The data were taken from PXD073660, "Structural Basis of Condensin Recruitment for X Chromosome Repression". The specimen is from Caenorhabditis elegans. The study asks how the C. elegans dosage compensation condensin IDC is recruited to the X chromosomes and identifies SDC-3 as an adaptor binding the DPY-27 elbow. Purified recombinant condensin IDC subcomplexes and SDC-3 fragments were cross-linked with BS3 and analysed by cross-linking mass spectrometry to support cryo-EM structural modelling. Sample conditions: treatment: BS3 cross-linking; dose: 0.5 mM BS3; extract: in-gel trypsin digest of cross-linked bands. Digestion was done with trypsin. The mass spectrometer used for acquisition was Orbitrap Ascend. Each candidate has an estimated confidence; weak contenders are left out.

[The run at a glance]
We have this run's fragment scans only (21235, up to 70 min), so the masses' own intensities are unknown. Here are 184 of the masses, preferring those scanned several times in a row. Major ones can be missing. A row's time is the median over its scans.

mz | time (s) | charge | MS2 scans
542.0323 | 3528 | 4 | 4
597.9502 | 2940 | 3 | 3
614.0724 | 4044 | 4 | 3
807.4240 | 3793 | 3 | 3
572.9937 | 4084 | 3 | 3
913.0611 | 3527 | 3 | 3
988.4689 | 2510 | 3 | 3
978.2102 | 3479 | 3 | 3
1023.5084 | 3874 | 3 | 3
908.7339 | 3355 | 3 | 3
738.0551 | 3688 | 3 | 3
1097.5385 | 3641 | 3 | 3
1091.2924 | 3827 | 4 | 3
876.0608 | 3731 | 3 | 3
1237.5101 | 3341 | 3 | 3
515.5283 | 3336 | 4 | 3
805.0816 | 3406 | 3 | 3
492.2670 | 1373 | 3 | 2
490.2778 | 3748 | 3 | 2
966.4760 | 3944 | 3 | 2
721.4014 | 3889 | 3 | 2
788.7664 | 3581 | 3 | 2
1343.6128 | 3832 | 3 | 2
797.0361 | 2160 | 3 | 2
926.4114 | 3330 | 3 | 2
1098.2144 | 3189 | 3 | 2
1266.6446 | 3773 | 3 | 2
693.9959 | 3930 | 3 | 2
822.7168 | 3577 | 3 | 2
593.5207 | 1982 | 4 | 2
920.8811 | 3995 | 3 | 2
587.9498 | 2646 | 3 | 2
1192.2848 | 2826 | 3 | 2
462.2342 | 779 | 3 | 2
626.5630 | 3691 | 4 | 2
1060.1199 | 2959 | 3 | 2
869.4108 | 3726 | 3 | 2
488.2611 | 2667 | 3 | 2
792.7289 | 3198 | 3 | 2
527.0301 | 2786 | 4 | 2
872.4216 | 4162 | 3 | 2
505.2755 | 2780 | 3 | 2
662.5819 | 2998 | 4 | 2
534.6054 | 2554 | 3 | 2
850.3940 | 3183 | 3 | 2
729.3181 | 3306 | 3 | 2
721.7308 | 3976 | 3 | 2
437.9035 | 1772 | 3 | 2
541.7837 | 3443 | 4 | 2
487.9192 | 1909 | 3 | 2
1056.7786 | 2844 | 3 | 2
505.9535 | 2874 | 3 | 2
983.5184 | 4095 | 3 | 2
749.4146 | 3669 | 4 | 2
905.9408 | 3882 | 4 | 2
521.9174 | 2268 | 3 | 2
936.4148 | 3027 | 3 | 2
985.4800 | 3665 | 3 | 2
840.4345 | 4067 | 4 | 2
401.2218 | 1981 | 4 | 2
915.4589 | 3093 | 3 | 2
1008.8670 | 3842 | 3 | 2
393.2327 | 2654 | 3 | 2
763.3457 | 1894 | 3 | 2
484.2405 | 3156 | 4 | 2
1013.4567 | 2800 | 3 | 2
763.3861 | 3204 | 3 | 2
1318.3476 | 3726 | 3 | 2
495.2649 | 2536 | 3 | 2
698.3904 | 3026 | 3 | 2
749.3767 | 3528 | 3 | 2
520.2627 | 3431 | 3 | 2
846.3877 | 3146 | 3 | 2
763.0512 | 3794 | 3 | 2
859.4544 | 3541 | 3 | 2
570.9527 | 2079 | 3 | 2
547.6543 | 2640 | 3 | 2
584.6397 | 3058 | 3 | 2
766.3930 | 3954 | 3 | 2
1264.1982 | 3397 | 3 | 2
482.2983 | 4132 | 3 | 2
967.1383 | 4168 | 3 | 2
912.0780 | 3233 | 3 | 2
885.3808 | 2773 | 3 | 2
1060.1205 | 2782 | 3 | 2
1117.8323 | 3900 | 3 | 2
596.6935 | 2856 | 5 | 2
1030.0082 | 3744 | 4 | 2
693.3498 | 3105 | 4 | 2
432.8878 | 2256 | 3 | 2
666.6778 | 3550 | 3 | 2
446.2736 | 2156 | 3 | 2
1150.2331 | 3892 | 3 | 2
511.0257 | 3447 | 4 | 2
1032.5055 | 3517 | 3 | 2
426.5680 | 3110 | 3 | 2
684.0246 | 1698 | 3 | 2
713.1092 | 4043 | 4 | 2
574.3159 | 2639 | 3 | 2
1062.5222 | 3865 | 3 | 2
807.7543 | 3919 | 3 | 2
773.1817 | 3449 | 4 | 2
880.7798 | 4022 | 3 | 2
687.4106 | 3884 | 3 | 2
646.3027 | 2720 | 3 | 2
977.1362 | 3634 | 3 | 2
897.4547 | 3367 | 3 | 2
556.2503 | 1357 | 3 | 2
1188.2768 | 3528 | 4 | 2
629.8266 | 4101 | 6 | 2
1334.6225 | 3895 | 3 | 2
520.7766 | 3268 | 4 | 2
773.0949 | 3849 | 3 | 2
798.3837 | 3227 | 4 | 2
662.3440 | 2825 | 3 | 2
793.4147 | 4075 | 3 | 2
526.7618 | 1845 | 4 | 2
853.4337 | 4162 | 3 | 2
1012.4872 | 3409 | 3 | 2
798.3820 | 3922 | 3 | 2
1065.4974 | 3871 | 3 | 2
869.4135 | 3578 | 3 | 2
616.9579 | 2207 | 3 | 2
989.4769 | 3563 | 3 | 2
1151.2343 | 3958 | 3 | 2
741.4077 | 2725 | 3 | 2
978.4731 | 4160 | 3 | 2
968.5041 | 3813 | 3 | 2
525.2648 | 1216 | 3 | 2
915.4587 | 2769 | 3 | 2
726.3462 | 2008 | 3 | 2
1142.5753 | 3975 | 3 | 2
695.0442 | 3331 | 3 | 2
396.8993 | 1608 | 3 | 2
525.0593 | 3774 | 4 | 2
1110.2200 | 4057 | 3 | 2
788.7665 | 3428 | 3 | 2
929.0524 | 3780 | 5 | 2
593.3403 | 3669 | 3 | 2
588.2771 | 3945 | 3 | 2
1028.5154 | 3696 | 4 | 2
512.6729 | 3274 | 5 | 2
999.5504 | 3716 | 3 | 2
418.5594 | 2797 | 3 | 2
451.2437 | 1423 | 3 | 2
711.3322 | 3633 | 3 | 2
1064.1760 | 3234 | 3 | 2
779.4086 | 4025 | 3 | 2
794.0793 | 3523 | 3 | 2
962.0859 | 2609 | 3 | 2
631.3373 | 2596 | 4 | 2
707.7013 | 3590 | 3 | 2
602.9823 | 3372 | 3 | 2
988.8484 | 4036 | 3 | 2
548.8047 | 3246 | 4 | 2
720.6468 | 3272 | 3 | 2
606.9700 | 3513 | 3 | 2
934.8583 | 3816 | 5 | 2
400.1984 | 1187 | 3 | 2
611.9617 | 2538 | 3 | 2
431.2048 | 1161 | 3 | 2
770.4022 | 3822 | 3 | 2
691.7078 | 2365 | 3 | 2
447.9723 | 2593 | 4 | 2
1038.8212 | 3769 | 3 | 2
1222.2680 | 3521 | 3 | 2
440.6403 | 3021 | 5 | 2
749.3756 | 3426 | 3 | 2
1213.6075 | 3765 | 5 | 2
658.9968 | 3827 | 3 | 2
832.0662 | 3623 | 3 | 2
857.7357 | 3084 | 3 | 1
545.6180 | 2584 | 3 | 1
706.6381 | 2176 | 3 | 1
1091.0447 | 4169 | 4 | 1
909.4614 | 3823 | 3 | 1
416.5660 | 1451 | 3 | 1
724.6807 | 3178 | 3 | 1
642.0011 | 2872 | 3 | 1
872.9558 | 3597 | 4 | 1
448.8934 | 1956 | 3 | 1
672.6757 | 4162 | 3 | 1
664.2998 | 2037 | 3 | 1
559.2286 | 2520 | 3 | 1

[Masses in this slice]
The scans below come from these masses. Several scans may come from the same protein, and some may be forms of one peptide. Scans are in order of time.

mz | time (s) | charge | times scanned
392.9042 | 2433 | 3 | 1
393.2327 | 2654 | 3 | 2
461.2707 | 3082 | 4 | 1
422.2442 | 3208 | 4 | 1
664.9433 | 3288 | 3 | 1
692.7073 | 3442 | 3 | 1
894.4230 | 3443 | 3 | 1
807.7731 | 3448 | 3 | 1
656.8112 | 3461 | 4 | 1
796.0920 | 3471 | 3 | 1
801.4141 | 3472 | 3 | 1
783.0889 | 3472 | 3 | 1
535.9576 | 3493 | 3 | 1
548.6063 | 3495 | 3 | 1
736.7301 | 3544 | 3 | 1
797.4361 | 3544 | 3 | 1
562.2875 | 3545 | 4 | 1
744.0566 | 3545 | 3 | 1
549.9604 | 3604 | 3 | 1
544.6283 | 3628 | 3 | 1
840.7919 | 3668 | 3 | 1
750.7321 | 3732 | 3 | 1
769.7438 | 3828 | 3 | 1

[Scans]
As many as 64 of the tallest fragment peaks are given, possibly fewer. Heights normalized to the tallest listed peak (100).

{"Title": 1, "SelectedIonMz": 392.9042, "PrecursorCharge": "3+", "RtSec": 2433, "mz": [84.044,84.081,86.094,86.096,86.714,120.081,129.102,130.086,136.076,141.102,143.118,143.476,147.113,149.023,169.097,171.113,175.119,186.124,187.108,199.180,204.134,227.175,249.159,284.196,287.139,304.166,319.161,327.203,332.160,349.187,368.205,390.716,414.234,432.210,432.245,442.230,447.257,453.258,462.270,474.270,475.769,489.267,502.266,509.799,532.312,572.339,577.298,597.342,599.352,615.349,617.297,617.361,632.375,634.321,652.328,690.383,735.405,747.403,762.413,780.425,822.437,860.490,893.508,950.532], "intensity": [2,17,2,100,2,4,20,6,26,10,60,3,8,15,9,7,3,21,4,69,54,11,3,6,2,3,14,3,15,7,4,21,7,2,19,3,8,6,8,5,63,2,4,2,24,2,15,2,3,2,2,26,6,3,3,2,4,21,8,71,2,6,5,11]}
Ions assigned: 147.11 y1 +K; 204.13 y2 +G; 319.16 y3 +D; 432.25 y4 +I; 617.36 y5 +K[+57.0215]; 780.43 y6 +Y; 390.72 y6++; 893.51 y7 +I; 447.26 y7++; 950.53 y8 +G; 475.77 y8++; 532.31 y9++ +L; 227.18 b2 +LL; 284.20 b3 +G; 129.10 y1-H2O; 130.09 y1-NH3; 186.12 y2-H2O; 187.11 y2-NH3; 414.23 y4-H2O; 599.35 y5-H2O; 762.41 y6-H2O; 199.18 a2; 143.12 int. LG-CO; 171.11 int. LG; 349.19 int. YK[+57.0215]; 462.27 int. IYK[+57.0215]; 577.30 int. YK[+57.0215]ID; 84.08 K-NH3 immonium; 86.10 L/I immonium; 136.08 Y immonium
Plausible peptides:
1. LLGIYK[+57.0215]IDGK - 0.75

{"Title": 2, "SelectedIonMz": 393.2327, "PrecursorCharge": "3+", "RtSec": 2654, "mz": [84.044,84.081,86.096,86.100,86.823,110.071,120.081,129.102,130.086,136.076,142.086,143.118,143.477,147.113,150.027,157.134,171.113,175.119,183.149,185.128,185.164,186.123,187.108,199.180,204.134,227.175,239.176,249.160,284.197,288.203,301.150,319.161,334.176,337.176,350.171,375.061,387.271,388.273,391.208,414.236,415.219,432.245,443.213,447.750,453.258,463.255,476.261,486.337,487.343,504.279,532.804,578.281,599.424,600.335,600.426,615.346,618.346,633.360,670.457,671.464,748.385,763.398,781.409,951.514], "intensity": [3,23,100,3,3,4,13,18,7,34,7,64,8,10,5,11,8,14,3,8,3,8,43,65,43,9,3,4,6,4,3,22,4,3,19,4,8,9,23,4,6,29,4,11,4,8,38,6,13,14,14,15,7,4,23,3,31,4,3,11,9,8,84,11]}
Ions assigned: 147.11 y1 +K; 204.13 y2 +G; 319.16 y3 +D; 432.25 y4 +I; 618.35 y5 +K[+58.0055]; 781.41 y6 +Y; 391.21 y6++; 447.75 y7++ +I; 951.51 y8 +G; 476.26 y8++; 532.80 y9++ +L; 227.18 b2 +LL; 284.20 b3 +G; 129.10 y1-H2O; 130.09 y1-NH3; 186.12 y2-H2O; 187.11 y2-NH3; 301.15 y3-H2O; 414.24 y4-H2O; 415.22 y4-NH3; 600.34 y5-H2O; 763.40 y6-H2O; 199.18 a2; 143.12 int. LG-CO; 171.11 int. LG; 334.18 int. GIY; 350.17 int. YK[+58.0055]; 463.26 int. IYK[+58.0055]; 578.28 int. YK[+58.0055]ID; 84.08 K-NH3 immonium; 86.10 L/I immonium; 136.08 Y immonium
Plausible peptides:
1. LLGIYK[+58.0055]IDGK - 0.75

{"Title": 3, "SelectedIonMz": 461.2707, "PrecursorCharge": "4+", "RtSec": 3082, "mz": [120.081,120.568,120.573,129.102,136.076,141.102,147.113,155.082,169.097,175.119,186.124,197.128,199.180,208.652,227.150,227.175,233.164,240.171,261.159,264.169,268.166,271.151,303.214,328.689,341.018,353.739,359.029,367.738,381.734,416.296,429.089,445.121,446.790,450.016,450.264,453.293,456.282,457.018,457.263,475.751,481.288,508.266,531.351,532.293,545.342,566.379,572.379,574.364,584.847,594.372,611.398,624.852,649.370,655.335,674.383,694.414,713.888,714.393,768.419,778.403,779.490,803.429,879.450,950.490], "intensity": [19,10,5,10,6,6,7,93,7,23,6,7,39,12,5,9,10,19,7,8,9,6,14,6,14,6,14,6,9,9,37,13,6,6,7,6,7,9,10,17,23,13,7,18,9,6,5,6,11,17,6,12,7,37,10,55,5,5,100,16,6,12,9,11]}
Ions assigned: 175.12 y1 +R; 303.21 y2 +K; 416.30 y3 +I; 208.65 y3++; 545.34 y4 +E; 674.38 y5 +E; 803.43 y6 +E; 950.49 y7 +F; 475.75 y7++; 532.29 y8++ +I; 624.85 y9++ +K[+57.0215]; 271.15 b2 +NR; 481.29 b4 +PI; 594.37 b5 +L; 779.49 b6 +K[+57.0215]; 446.79 b7++ +I; 584.85 b9++ +FE; 649.37 b10++ +E; 713.89 b11++ +E; 264.17 y4-H2O++; 328.69 y5-H2O++; 381.73 b6-NH3++; 453.29 a4; 566.38 a5; 457.02 prec-NH3++++; 120.08 F immonium; 714.39 b11++ isotope
Plausible peptides:
1. NRPILK[+57.0215]IFEEEIKR - 0.90

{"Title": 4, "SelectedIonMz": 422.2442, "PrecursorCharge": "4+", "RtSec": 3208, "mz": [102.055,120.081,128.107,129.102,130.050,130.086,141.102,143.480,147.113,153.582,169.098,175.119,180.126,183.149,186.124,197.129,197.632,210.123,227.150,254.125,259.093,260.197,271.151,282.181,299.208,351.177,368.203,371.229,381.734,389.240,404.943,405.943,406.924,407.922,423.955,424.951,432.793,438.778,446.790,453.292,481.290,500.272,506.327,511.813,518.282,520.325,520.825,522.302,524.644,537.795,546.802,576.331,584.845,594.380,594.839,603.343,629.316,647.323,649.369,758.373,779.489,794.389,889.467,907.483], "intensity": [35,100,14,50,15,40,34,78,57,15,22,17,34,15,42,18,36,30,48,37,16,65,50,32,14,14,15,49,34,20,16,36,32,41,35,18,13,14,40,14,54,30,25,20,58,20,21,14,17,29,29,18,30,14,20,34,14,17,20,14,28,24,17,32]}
Compared with scan 3, this peptide measures about 156.11 Da lighter. Recurring here: that scan's b2, b4, b6, b7++, b9++ and b10++. Moved by the same mass: scan 3's y2 to 147.11 (y1 here), y3 to 260.20 (y2 here), y4 to 389.24 (y3 here), y5 to 518.28 (y4 here), y6 to 647.32 (y5 here).
Ions assigned: 147.11 y1 +K; 260.20 y2 +I; 389.24 y3 +E; 518.28 y4 +E; 647.32 y5 +E; 794.39 y6 +F; 907.48 y7 +I; 546.80 y8++ +K[+57.0215]; 603.34 y9++ +L; 524.64 y12+++ +RPI; 271.15 b2 +NR; 368.20 b3 +P; 481.29 b4 +I; 779.49 b6 +LK[+57.0215]; 446.79 b7++ +I; 520.33 b8++ +F; 584.85 b9++ +E; 649.37 b10++ +E; 129.10 y1-H2O; 130.09 y1-NH3; 371.23 y3-H2O; 500.27 y4-H2O; 629.32 y5-H2O; 889.47 y7-H2O; 537.80 y8-H2O++; 254.13 b2-NH3; 351.18 b3-NH3; 381.73 b6-NH3++; 511.81 b8-NH3++; 576.33 b9-NH3++; 453.29 a4; 259.09 int. EE; 299.21 int. LK[+57.0215]; 102.06 E immonium; 120.08 F immonium; 520.83 b8++ isotope
Plausible peptides:
1. NRPILK[+57.0215]IFEEEIK - 0.90

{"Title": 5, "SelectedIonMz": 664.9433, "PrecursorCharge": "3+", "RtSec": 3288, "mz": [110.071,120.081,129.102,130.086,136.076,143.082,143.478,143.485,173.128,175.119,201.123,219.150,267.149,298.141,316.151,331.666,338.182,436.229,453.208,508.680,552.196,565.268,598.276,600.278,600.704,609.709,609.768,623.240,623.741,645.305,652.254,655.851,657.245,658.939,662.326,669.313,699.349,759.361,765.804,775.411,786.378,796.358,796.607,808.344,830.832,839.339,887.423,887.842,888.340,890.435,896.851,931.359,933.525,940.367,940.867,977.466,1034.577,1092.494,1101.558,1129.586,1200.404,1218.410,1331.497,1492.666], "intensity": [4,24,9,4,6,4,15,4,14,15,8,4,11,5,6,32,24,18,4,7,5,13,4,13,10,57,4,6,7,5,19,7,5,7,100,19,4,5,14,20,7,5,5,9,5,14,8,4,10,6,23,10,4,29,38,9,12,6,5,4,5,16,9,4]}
Ions assigned: 175.12 y1 +R; 436.23 y3 +FN; 565.27 y4 +E; 662.33 y5 +P; 331.67 y5++; 775.41 y6 +L; 890.44 y7 +D; 977.47 y8 +S; 1092.49 y9 +D; 623.24 y10++ +D[+37.9469]; 765.80 y13++ +GLD; 839.34 y14++ +F; 896.85 y15++ +D; 940.37 y16++ +S; 201.12 b2 +LS; 316.15 b3 +D; 1218.41 b11; 1331.50 b12 +L; 645.31 y5-NH3; 830.83 y14-NH3++; 887.84 y15-H2O++; 888.34 y15-NH3++; 931.36 y16-H2O++; 298.14 b3-H2O; 1200.40 b11-H2O; 173.13 a2; 658.94 prec-H2O+++; 120.08 F immonium; 623.74 y10++ isotope; 940.87 y16++ isotope
Plausible peptides:
1. LSDFGLDDDSDLPEFNR, carrying a calcium ion in place of two protons (+37.947 Da) at an undetermined site - 0.90

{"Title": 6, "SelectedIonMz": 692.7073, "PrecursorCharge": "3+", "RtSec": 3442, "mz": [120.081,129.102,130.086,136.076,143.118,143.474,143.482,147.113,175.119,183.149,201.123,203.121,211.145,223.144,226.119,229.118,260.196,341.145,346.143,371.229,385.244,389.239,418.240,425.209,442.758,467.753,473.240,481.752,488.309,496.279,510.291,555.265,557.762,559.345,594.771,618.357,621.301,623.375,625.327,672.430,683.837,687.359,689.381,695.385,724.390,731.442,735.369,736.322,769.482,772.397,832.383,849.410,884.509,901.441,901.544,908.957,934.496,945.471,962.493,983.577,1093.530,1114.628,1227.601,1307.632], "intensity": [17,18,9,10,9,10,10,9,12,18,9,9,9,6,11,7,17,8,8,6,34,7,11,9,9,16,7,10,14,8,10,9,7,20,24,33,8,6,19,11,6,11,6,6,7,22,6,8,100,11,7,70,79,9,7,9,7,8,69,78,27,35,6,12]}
Ions assigned: 147.11 y1 +K; 260.20 y2 +I; 389.24 y3 +E; 488.31 y4 +V; 559.35 y5 +A; 672.43 y6 +I; 769.48 y7 +P; 385.24 y7++; 884.51 y8 +D; 442.76 y8++; 983.58 y9 +V; 229.12 b2 +ID; 735.37 b6; 849.41 b7 +N; 425.21 b7++; 962.49 b8 +I; 481.75 b8++; 1093.53 b9 +M; 1307.63 b11 +VD; 908.96 b16++; 129.10 y1-H2O; 130.09 y1-NH3; 371.23 y3-H2O; 832.38 b7-NH3; 945.47 b8-NH3; 473.24 b8-NH3++; 201.12 a2; 934.50 a8; 183.15 int. PI-CO; 211.15 int. PI; 346.14 int. MVD; 510.29 int. PIAVE; 623.38 int. PIAVEI; 136.08 Y immonium
Plausible peptides:
1. IDGK[+57.0215]TYNIMVDPIAVEIK - 0.65

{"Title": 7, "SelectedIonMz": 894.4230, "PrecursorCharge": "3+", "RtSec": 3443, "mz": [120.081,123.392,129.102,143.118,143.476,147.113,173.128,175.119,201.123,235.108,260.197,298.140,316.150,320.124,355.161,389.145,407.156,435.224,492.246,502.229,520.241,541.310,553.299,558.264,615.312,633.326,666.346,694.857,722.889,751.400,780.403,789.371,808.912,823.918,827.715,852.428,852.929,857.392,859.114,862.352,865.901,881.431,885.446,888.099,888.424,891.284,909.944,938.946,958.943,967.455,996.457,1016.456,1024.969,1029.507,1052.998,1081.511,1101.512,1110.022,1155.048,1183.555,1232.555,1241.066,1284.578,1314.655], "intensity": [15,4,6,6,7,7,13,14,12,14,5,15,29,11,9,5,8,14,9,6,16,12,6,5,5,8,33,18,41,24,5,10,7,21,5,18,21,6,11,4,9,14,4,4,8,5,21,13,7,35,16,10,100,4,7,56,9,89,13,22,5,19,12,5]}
Ions assigned: 175.12 y1 +R; 541.31 y5; 553.30 y9++; 666.35 y11++ +PE; 722.89 y12++ +L; 780.40 y13++ +D; 823.92 y14++ +S; 881.43 y15++ +D; 967.46 y16++ +D[+57.0215]; 1024.97 y17++ +D; 1081.51 y18++ +L; 1110.02 y19++ +G; 1183.56 y20++ +F; 789.37 y20+++; 1241.07 y21++ +D; 827.72 y21+++; 1284.58 y22++ +S; 201.12 b2 +LS; 316.15 b3 +D; 520.24 b5 +FG; 633.33 b6 +L; 1314.66 y11-NH3; 958.94 y16-NH3++; 1016.46 y17-NH3++; 1101.51 y19-NH3++; 1232.56 y21-NH3++; 298.14 b3-H2O; 502.23 b5-H2O; 615.31 b6-H2O; 173.13 a2; 492.25 a5; 888.42 prec-H2O+++; 320.12 int. DFG; 407.16 int. SDFG; 120.08 F immonium
Plausible peptides:
1. LSDFGLDD[+57.0215]DSDLPEFNRFPPATR - 0.20
2. LSDFGLD[+57.0215]DDSDLPEFNRFPPATR - 0.20
3. LSDFGLDDDSD[+57.0215]LPEFNRFPPATR - 0.20
4. LSDFGLDDD[+57.0215]SDLPEFNRFPPATR - 0.15
Localization is not certain.

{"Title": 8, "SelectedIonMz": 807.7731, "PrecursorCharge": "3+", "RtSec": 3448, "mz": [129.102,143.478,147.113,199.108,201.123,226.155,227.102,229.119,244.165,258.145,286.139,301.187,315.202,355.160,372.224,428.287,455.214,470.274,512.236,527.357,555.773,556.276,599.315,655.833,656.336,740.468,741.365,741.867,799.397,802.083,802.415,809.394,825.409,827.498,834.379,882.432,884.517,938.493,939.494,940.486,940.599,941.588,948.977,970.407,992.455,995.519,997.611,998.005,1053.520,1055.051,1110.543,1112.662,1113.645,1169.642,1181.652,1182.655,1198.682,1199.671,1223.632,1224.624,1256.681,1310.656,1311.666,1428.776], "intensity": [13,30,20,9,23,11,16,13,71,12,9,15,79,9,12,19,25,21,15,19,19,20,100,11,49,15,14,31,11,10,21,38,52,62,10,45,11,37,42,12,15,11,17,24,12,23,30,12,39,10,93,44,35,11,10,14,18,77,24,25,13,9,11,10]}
Ions assigned: 147.11 y1 +K; 244.17 y2 +P; 315.20 y3 +A; 428.29 y4 +I; 527.36 y5 +V; 740.47 y7 +NV; 827.50 y8 +S; 997.61 y10 +GL; 1198.68 y12 +SN; 470.27 b4; 599.32 b5 +E; 825.41 b7 +PE; 938.49 b8 +I; 1110.54 b9 +D[+57.0215]; 555.77 b9++; 1223.63 b10 +L; 1310.66 b11 +S; 655.83 b11++; 741.37 b13++ +NG; 129.10 y1-H2O; 226.16 y2-H2O; 1181.65 y12-NH3; 199.11 int. EP-CO; 201.12 int. LS; 227.10 int. EP; 258.15 int. GLS; 286.14 int. ID[+57.0215]; 512.24 int. PEID[+57.0215]; 556.28 b9++ isotope; 939.49 b8 isotope; 1311.67 b11 isotope
Plausible peptides:
1. RAEIEPEID[+57.0215]LSNGLSNVVIAPK - 0.40
2. RAEIEPE[+57.0215]IDLSNGLSNVVIAPK - 0.15
3. RAEIE[+57.0215]PEIDLSNGLSNVVIAPK - 0.15
Localization is not certain.

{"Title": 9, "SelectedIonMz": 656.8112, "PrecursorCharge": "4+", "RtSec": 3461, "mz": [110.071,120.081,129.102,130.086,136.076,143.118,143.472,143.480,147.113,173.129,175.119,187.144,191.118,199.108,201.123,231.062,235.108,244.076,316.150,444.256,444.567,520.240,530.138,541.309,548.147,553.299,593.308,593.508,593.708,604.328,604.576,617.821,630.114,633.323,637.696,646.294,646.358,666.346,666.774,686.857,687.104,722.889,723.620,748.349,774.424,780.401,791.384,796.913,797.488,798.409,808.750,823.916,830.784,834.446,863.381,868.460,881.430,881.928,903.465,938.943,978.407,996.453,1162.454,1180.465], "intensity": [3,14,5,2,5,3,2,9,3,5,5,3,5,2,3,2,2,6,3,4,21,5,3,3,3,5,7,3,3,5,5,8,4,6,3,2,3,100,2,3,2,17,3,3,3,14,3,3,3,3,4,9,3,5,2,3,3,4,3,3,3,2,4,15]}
Relative to scan 5, this peptide measures about 631.41 Da heavier. The peaks in common include that scan's b2, b3 and y1. Moved by the same mass, divided by the ion's charge: scan 5's y10++ to 938.94 (y16++ here).
Ions assigned: 175.12 y1 +R; 444.26 y4 +PAT; 541.31 y5 +P; 553.30 y9++; 617.82 y10++ +E; 666.35 y11++ +P; 444.57 y11+++; 722.89 y12++ +L; 780.40 y13++ +D; 823.92 y14++ +S; 881.43 y15++ +D; 938.94 y16++ +D; 996.45 y17++ +D; 201.12 b2 +LS; 316.15 b3 +D; 520.24 b5 +FG; 633.32 b6 +L; 748.35 b7 +D; 863.38 b8 +D; 978.41 b9 +D; 1180.47 b11 +SD; 1162.45 b11-H2O; 173.13 a2; 231.06 int. DD; 791.38 int. PEFNRF; 120.08 F immonium; 881.93 y15++ isotope
Plausible peptides:
1. LSDFGLDDDSDLPEFNRFPPATR - 0.99

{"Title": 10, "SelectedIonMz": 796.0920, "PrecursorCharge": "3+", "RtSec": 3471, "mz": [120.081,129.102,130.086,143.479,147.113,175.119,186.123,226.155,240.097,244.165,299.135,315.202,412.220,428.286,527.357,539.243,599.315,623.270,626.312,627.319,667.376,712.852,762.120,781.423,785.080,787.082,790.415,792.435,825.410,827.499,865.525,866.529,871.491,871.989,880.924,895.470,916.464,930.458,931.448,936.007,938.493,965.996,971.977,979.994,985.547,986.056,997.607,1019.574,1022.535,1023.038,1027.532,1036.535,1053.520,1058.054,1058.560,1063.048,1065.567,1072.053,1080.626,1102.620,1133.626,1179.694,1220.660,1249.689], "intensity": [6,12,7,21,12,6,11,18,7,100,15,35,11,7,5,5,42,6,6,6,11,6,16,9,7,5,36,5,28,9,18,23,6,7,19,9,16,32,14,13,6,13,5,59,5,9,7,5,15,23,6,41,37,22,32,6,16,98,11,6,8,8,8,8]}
Ions assigned: no ion series assigned
Plausible peptides: unidentified

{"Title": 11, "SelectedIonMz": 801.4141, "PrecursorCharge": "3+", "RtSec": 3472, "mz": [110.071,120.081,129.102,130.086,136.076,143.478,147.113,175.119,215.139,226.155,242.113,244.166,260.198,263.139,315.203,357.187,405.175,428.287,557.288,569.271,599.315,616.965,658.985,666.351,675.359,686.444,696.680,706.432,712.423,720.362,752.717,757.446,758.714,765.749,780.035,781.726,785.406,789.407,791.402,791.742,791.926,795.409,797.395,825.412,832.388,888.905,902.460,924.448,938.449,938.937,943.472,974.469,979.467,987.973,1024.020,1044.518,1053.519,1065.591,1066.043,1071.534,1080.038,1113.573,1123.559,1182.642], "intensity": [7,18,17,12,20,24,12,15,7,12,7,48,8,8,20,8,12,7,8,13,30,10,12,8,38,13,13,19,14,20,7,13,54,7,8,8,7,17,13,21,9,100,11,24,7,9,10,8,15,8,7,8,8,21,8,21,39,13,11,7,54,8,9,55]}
Ions assigned: no ion series assigned
Plausible peptides: no confident match

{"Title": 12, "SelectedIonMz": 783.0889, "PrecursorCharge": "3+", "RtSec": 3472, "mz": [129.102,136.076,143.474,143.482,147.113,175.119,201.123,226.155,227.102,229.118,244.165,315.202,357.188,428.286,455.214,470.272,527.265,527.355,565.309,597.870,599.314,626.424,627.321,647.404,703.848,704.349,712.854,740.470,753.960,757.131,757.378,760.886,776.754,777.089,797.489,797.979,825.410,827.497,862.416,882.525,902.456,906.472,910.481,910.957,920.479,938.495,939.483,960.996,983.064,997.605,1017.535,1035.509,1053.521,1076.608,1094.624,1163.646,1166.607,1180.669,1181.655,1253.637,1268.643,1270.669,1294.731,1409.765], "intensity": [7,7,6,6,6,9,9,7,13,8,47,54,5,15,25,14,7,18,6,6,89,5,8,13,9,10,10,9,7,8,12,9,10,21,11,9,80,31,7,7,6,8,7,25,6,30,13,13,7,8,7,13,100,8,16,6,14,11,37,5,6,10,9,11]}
Ions assigned: 147.11 y1 +K; 244.17 y2 +P; 315.20 y3 +A; 428.29 y4 +I; 527.36 y5 +V; 626.42 y6 +V; 740.47 y7 +N; 827.50 y8 +S; 997.61 y10 +GL; 1094.62 y11 +N[-17.0265]; 1181.66 y12 +S; 1294.73 y13 +L; 1409.77 y14 +D; 357.19 b3 +RAE; 470.27 b4 +I; 599.31 b5 +E; 825.41 b7 +PE; 938.50 b8 +I; 1053.52 b9 +D; 527.27 b9++; 1166.61 b10 +L; 1253.64 b11 +S; 627.32 b11++; 704.35 b13++ +N[-17.0265]G; 760.89 b14++ +L; 910.96 b17++ +SNV; 129.10 y1-H2O; 226.16 y2-H2O; 1076.61 y11-H2O; 1163.65 y12-H2O; 920.48 b8-H2O; 1035.51 b9-H2O; 777.09 prec-H2O+++; 201.12 int. LS; 227.10 int. EP; 229.12 int. ID; 455.21 int. PEID
Plausible peptides:
1. RAEIEPEIDLSN[-17.0265]GLSNVVIAPK - 0.75

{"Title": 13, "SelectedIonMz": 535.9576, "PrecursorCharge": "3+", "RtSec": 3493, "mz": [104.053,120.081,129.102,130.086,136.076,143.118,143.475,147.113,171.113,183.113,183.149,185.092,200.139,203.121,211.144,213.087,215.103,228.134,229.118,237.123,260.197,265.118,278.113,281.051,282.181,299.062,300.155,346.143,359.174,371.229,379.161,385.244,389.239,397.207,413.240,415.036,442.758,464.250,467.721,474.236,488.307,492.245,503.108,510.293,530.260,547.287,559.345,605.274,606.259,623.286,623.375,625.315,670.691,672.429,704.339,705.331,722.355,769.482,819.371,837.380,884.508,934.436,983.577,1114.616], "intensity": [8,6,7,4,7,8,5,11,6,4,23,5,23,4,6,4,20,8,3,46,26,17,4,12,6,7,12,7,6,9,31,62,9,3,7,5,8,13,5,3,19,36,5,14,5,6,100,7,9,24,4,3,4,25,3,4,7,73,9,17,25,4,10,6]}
Ions assigned: 147.11 y1 +K; 260.20 y2 +I; 389.24 y3 +E; 488.31 y4 +V; 559.35 y5 +A; 672.43 y6 +I; 769.48 y7 +P; 385.24 y7++; 884.51 y8 +D; 442.76 y8++; 983.58 y9 +V; 1114.62 y10 +M; 265.12 b2 +TY; 379.16 b3 +N; 492.25 b4 +I; 623.29 b5 +M; 722.36 b6 +V; 837.38 b7 +D; 934.44 b8 +P; 129.10 y1-H2O; 130.09 y1-NH3; 371.23 y3-H2O; 474.24 b4-H2O; 605.27 b5-H2O; 606.26 b5-NH3; 704.34 b6-H2O; 705.33 b6-NH3; 819.37 b7-H2O; 237.12 a2; 464.25 a4; 143.12 int. AV-CO; 171.11 int. AV; 183.15 int. PI-CO; 185.09 int. DP-CO; 200.14 int. NI-CO; 211.14 int. PI; 213.09 int. DP; 215.10 int. VD; 228.13 int. NI; 229.12 int. VE; 278.11 int. YN; 282.18 int. PIA; 300.16 int. AVE; 346.14 int. MVD; 359.17 int. NIM; 397.21 int. DPIA; 413.24 int. IAVE; 510.29 int. PIAVE; 623.38 int. PIAVEI; 104.05 M immonium; 136.08 Y immonium
Plausible peptides:
1. TYNIMVDPIAVEIK - 0.99

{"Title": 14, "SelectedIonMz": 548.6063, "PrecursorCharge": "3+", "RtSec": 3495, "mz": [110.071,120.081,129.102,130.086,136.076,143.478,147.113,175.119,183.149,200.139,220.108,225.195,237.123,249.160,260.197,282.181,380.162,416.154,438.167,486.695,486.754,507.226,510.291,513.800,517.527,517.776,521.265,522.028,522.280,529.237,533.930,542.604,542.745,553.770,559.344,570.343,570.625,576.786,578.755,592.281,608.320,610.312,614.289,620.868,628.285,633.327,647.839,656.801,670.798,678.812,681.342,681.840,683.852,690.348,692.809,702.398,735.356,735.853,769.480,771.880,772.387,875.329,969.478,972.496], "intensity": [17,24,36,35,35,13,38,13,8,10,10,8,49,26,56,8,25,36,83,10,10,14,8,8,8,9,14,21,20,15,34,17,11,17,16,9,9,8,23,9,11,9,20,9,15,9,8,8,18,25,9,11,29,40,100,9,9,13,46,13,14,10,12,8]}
Against scan 13, the neutral mass is about 37.95 Da heavier. Recurring here: scan 13's y1, y2, y5 and y7. Shifted by that mass: scan 13's b7 to 875.33.
Ions assigned: 147.11 y1 +K; 260.20 y2 +I; 559.34 y5 +AVE; 769.48 y7 +PI; 576.79 y10++ +MVD[+37.9469]; 633.33 y11++ +I; 690.35 y12++ +N; 771.88 y13++ +Y; 875.33 b7; 129.10 y1-H2O; 130.09 y1-NH3; 681.34 y12-H2O++; 681.84 y12-NH3++; 237.12 a2; 542.60 prec-H2O+++; 282.18 int. PIA; 510.29 int. PIAVE; 136.08 Y immonium; 772.39 y13++ isotope
Plausible peptides:
1. TYNIMVDPIAVEIK with a calcium ion in place of two protons (+37.947 Da) (unlocalised) - 0.90

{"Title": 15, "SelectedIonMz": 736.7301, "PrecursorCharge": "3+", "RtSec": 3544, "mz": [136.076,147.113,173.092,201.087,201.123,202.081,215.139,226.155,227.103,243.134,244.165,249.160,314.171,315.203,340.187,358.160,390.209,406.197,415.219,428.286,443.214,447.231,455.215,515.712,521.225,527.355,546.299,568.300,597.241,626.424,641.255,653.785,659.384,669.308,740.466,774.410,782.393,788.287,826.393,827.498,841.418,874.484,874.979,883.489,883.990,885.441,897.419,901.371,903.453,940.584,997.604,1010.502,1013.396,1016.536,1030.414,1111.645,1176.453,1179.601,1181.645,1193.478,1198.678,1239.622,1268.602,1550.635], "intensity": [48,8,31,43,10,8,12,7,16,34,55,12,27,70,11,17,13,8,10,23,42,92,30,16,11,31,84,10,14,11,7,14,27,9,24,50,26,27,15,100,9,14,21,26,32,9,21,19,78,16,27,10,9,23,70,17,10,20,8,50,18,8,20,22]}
Ions assigned: 147.11 y1 +K; 244.17 y2 +P; 315.20 y3 +A; 428.29 y4 +I; 527.36 y5 +V; 626.42 y6 +V; 740.47 y7 +N; 827.50 y8 +S; 940.58 y9 +L; 997.60 y10 +G; 1111.65 y11 +N; 1198.68 y12 +S; 883.49 y17++; 201.09 b2 +AE; 314.17 b3 +I; 443.21 b4 +E; 669.31 b6 +PE; 782.39 b7 +I; 897.42 b8 +D; 1010.50 b9 +L; 1268.60 b12 +SNG; 226.16 y2-H2O; 1181.65 y12-NH3; 874.48 y17-H2O++; 874.98 y17-NH3++; 173.09 a2; 415.22 a4; 201.12 int. LS; 202.08 int. SN; 215.14 int. EI-CO; 227.10 int. EP; 243.13 int. EI; 340.19 int. IEP; 358.16 int. EID; 455.22 int. PEID; 568.30 int. PEIDL; 883.99 y17++ isotope
Plausible peptides:
1. AEIEPEIDLSNGLSNVVIAPK - 0.99
Likely also present: NPNEEGM[+15.9949]LEYIEDIVGTNR [z=3] - 390.21 y3; 447.23 y4; 546.30 y5; 641.26 b6; 659.38 y6; 774.41 y7; 788.29 b7; 901.37 b8; 903.45 y8; 1016.54 y9; 1030.41 b9; 1179.60 y10; 1193.48 b10; 1550.64 b13

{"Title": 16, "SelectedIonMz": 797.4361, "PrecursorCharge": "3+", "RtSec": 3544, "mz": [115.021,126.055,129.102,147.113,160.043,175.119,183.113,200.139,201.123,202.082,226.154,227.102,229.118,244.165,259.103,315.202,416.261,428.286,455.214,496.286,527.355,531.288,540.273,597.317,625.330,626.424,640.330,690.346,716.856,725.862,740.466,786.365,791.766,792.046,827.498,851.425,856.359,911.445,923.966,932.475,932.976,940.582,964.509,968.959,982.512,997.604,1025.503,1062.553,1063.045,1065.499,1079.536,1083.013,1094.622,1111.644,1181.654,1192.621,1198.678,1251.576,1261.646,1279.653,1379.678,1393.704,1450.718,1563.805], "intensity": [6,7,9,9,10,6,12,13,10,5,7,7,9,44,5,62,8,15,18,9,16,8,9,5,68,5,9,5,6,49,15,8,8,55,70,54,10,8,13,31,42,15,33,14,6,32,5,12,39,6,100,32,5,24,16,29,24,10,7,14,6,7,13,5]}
Ions assigned: no ion series assigned
Plausible peptides: unknown

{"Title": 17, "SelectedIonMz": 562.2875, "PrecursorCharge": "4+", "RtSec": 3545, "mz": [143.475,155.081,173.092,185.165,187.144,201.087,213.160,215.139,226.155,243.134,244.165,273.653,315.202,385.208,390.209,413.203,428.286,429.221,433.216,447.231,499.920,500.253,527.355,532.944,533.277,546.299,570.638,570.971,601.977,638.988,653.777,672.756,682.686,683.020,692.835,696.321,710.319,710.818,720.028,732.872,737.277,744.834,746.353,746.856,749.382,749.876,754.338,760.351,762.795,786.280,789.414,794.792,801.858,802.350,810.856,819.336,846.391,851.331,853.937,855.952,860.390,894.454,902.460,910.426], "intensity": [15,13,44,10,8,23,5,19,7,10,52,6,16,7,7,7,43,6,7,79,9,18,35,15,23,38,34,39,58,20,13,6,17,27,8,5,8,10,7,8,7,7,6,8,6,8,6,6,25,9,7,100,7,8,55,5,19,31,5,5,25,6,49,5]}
Ions assigned: 244.17 y2 +PK; 315.20 y3 +A; 428.29 y4 +I; 527.36 y5 +V; 732.87 y14++; 789.41 y15++ +I; 853.94 y16++ +E; 902.46 y17++ +P; 201.09 b2 +AE; 226.16 y2-H2O; 173.09 a2; 749.38 prec+++
Plausible peptides:
1. AEIEPEIDLSNGLSNVVIAPK, carrying a potassium ion in place of a proton (+37.956 Da) at an undetermined site - 0.40

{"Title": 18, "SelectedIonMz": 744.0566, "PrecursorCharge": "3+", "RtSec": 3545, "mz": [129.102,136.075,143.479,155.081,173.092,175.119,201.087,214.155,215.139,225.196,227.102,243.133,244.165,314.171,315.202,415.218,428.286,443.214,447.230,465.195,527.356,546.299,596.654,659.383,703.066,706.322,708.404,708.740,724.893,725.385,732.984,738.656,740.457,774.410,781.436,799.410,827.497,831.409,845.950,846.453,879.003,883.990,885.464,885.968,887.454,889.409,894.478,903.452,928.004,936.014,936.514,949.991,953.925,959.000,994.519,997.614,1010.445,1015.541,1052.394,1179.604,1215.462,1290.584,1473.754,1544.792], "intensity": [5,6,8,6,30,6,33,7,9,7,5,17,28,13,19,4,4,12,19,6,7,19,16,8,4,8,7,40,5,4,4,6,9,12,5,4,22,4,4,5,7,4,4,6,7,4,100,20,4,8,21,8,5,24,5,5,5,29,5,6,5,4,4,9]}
Against scan 15, the neutral mass is about 21.98 Da heavier. The peaks in common include that scan's b2, b3, b4, y2, y3, y4, y5 and y8. Moved by the same mass, divided by the ion's charge: that scan's b12 to 1290.58, y17++ to 894.48.
Ions assigned: 244.17 y2 +PK; 315.20 y3 +A; 428.29 y4 +I; 527.36 y5 +V; 827.50 y8 +SNV; 724.89 y14++; 781.44 y15++ +I; 845.95 y16++ +E; 894.48 y17++ +P; 959.00 y18++ +E; 1015.54 y19++ +I; 201.09 b2 +AE; 314.17 b3 +I; 443.21 b4 +E; 1290.58 b12; 129.10 y1-H2O; 885.46 y17-H2O++; 885.97 y17-NH3++; 949.99 y18-H2O++; 173.09 a2; 415.22 a4; 215.14 int. EI-CO; 227.10 int. EP; 243.13 int. EI; 846.45 y16++ isotope
Plausible peptides:
1. AEIEPEIDLSNGLSNVVIAPK with a sodium ion in place of a proton (+21.982 Da) (unlocalised) - 0.90

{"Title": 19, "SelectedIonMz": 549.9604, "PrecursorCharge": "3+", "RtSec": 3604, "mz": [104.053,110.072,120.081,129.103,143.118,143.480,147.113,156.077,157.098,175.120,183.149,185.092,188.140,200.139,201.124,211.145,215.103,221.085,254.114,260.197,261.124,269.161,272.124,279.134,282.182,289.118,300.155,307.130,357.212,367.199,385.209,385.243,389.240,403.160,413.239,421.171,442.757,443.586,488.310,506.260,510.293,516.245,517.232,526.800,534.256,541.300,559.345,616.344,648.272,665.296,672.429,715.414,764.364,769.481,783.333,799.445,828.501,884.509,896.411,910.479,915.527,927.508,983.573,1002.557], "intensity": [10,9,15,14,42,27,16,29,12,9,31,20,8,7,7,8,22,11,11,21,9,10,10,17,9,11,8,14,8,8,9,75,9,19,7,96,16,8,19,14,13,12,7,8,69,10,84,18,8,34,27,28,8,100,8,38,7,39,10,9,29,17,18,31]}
Relative to scan 13, this peptide measures about 42.01 Da heavier. The peaks in common include scan 13's y4, y5, y6, y7, y7++, y8, y8++ and y9. Moved by the same mass: that scan's b2 to 307.13, b3 to 421.17, b4 to 534.26, b5 to 665.30, b6 to 764.36.
Ions assigned: 147.11 y1 +K; 260.20 y2 +I; 389.24 y3 +E; 488.31 y4 +V; 559.35 y5 +A; 672.43 y6 +I; 769.48 y7 +P; 385.24 y7++; 884.51 y8 +D; 442.76 y8++; 983.57 y9 +V; 307.13 b2 +[+42.0106]-TY; 421.17 b3 +N; 534.26 b4 +I; 665.30 b5 +M; 764.36 b6 +V; 129.10 y1-H2O; 289.12 b2-H2O; 403.16 b3-H2O; 516.25 b4-H2O; 517.23 b4-NH3; 648.27 b5-NH3; 279.13 a2; 506.26 a4; 183.15 int. PI-CO; 211.15 int. PI; 215.10 int. VD; 282.18 int. PIA; 300.16 int. AVE; 413.24 int. IAVE; 510.29 int. PIAVE; 104.05 M immonium
Plausible peptides:
1. [+42.0106]-TYNIMVDPIAVEIK - 0.70

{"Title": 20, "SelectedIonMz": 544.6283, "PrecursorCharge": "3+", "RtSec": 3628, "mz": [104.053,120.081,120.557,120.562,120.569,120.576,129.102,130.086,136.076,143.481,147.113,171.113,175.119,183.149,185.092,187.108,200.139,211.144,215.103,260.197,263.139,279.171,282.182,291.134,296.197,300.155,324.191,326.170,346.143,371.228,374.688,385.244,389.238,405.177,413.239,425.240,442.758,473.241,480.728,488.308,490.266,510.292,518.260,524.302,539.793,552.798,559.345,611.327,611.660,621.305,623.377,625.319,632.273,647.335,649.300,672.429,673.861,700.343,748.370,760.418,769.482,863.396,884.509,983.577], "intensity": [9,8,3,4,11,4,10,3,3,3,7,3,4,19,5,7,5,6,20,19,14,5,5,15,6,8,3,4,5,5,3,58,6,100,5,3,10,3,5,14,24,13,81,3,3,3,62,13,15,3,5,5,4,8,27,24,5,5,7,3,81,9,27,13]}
Against scan 13, the neutral mass is about 26.01 Da heavier. Recurring here: scan 13's y4, y5, y6, y7, y7++, y8, y8++ and y9. Shifted by that mass: scan 13's b2 to 291.13, b3 to 405.18, b4 to 518.26, b5 to 649.30, b6 to 748.37.
Ions assigned: 147.11 y1 +K; 260.20 y2 +I; 389.24 y3 +E; 488.31 y4 +V; 559.35 y5 +A; 672.43 y6 +I; 769.48 y7 +P; 385.24 y7++; 884.51 y8 +D; 442.76 y8++; 983.58 y9 +V; 291.13 b2 +[+26.0157]-TY; 405.18 b3 +N; 518.26 b4 +I; 649.30 b5 +M; 748.37 b6 +V; 863.40 b7 +D; 129.10 y1-H2O; 130.09 y1-NH3; 371.23 y3-H2O; 632.27 b5-NH3; 263.14 a2; 490.27 a4; 621.31 a5; 171.11 int. AV; 183.15 int. PI-CO; 187.11 int. VD-CO; 211.14 int. PI; 215.10 int. VD; 282.18 int. PIA; 300.16 int. AVE; 326.17 int. DPI; 346.14 int. MVD; 413.24 int. IAVE; 425.24 int. VDPI; 510.29 int. PIAVE; 623.38 int. PIAVEI; 104.05 M immonium; 136.08 Y immonium
Plausible peptides:
1. [+26.0157]-TYNIMVDPIAVEIK - 0.85

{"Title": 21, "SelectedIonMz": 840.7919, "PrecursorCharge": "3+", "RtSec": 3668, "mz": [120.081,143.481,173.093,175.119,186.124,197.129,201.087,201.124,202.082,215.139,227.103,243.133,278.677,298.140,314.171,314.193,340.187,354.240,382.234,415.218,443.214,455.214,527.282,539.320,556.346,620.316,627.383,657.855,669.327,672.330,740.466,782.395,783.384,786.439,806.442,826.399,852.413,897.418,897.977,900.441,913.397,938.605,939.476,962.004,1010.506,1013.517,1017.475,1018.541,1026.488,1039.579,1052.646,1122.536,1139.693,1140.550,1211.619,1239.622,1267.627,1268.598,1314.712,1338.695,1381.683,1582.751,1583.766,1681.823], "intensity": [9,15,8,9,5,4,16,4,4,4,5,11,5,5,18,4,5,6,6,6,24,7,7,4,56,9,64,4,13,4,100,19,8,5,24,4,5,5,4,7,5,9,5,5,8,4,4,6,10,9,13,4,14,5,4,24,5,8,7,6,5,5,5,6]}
Compared with scan 15, this peptide measures about 312.19 Da heavier. The peaks in common include scan 15's b2, b3, b4, b7, b8, b9 and b12. Moved by the same mass: that scan's y2 to 556.35 (y4 here), y3 to 627.38 (y5 here), y4 to 740.47 (y6 here), y6 to 938.61 (y8 here), y7 to 1052.65 (y9 here).
Ions assigned: 556.35 y4; 278.68 y4++; 627.38 y5 +A; 740.47 y6 +I; 938.61 y8 +VV; 1052.65 y9 +N; 1139.69 y10 +S; 1039.58 y19++; 201.09 b2 +AE; 314.17 b3 +I; 443.21 b4 +E; 782.40 b7 +PEI; 897.42 b8 +D; 1010.51 b9 +L; 1268.60 b12 +SNG; 1381.68 b13 +L; 1582.75 b15 +SN; 1681.82 b16 +V; 539.32 y4-NH3; 173.09 a2; 415.22 a4; 201.12 int. LS; 202.08 int. SN; 215.14 int. EI-CO; 227.10 int. EP; 243.13 int. EI; 340.19 int. IEP; 455.21 int. PEID; 1583.77 b15 isotope
Plausible peptides:
1. AEIEPEIDLSNGLSNVVIAPK[+27.9949]RK - 0.90

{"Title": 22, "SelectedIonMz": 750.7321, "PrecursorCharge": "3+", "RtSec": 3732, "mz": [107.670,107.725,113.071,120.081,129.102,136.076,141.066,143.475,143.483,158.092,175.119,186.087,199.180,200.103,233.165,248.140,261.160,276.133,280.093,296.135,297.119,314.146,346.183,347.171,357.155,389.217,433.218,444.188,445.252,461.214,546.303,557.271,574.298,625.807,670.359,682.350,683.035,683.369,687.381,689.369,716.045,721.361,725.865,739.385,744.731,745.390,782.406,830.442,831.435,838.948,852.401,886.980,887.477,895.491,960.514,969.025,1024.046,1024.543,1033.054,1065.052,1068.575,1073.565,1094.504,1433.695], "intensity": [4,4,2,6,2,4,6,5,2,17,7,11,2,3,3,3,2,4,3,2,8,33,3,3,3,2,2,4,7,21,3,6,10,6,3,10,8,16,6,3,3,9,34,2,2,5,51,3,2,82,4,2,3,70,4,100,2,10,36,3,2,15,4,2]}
Ions assigned: 175.12 y1 +R; 346.18 y3 +GN; 445.25 y4 +V; 721.36 y6 +FE; 852.40 y7 +M; 1094.50 y9 +NQ; 625.81 y10++ +R; 682.35 y11++ +L; 725.87 y12++ +S; 782.41 y13++ +I; 895.49 y15++ +II; 969.03 y16++ +F; 1033.05 y17++ +Q; 1068.58 y18++ +A; 186.09 b2 +NA; 314.15 b3 +Q; 461.21 b4 +F; 574.30 b5 +I; 687.38 b6 +I; 838.95 b14++; 1433.70 y12-NH3; 886.98 y15-NH3++; 960.51 y16-NH3++; 1024.05 y17-H2O++; 1024.54 y17-NH3++; 296.14 b3-H2O; 297.12 b3-NH3; 444.19 b4-NH3; 557.27 b5-NH3; 670.36 b6-NH3; 830.44 b14-NH3++; 158.09 a2; 433.22 a4; 546.30 a5; 744.73 prec-H2O+++; 200.10 int. AQ; 233.17 int. FI-CO; 248.14 int. QF-CO; 261.16 int. FI; 276.13 int. QF; 347.17 int. AQF; 389.22 int. QFI; 120.08 F immonium; 887.48 y15-NH3++ isotope
Plausible peptides:
1. NAQFIIISLRNQMFEVGNR - 0.99

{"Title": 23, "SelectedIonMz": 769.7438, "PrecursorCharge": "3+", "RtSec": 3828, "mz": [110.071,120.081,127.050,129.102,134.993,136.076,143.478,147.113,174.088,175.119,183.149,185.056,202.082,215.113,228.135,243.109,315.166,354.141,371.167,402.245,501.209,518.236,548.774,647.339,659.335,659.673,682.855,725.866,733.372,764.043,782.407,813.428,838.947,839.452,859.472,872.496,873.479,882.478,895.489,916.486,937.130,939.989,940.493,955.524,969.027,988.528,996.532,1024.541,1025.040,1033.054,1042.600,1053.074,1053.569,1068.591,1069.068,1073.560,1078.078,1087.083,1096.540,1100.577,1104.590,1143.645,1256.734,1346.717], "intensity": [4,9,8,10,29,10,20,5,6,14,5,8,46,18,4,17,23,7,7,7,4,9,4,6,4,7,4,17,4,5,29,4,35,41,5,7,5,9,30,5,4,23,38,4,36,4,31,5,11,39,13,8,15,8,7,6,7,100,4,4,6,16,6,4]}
Ions assigned: no ion series assigned
Plausible peptides: not identified

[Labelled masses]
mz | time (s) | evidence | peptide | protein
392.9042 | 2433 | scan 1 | LLGIYK[+57.0215]IDGK (uncertain) | dpy-27, if the peptide is right
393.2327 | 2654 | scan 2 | LLGIYK[+58.0055]IDGK (uncertain) | dpy-27, if the peptide is right
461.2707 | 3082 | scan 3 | NRPILK[+57.0215]IFEEEIKR | dpy-27
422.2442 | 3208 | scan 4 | NRPILK[+57.0215]IFEEEIK | dpy-27
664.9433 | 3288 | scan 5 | LSDFGLDDDSDLPEFNR with a calcium ion in place of two protons (+37.947 Da) (unlocalised) | dpy-27
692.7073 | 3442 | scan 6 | IDGK[+57.0215]TYNIMVDPIAVEIK (uncertain) | dpy-27, if the peptide is right
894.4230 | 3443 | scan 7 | LSDFGLDD[+57.0215]DSDLPEFNRFPPATR (only a guess) | dpy-27, if the peptide is right
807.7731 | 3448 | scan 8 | RAEIEPEID[+57.0215]LSNGLSNVVIAPK (only a guess) | dpy-27, if the peptide is right
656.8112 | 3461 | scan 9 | LSDFGLDDDSDLPEFNRFPPATR | dpy-27
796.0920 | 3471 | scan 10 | unassigned | -
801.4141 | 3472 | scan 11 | unassigned | -
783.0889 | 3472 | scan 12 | RAEIEPEIDLSN[-17.0265]GLSNVVIAPK (uncertain) | dpy-27, if the peptide is right
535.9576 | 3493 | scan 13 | TYNIMVDPIAVEIK | dpy-27
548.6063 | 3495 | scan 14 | TYNIMVDPIAVEIK and a calcium ion in place of two protons (+37.947 Da), position not fixed by the fragments | dpy-27
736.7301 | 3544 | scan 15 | AEIEPEIDLSNGLSNVVIAPK | dpy-27
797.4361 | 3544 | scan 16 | unassigned | -
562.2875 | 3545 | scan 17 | AEIEPEIDLSNGLSNVVIAPK with a potassium ion in place of a proton (+37.956 Da) (unlocalised) (only a guess) | dpy-27, if the peptide is right
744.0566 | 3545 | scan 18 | AEIEPEIDLSNGLSNVVIAPK with a sodium ion in place of a proton (+21.982 Da) (unlocalised) | dpy-27
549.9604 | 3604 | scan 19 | [+42.0106]-TYNIMVDPIAVEIK (uncertain) | dpy-27, if the peptide is right
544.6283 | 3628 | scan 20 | [+26.0157]-TYNIMVDPIAVEIK | dpy-27
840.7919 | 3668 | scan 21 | AEIEPEIDLSNGLSNVVIAPK[+27.9949]RK | dpy-27
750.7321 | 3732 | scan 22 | NAQFIIISLRNQMFEVGNR | dpy-27
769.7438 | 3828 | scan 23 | unassigned | -

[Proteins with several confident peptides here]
- Scans 3, 4, 5, 9, 13, 14, 15, 18, 20, 21 and 22: 8 peptides of Chromosome condensation protein dpy-27 (dpy-27, P48996). These scans cover residues 1299-1317, 1328-1355, 1362-1384 and 1393-1415 of its 1469 residues. Scans 1, 2, 6, 7, 8, 12, 17 and 19 may belong here too.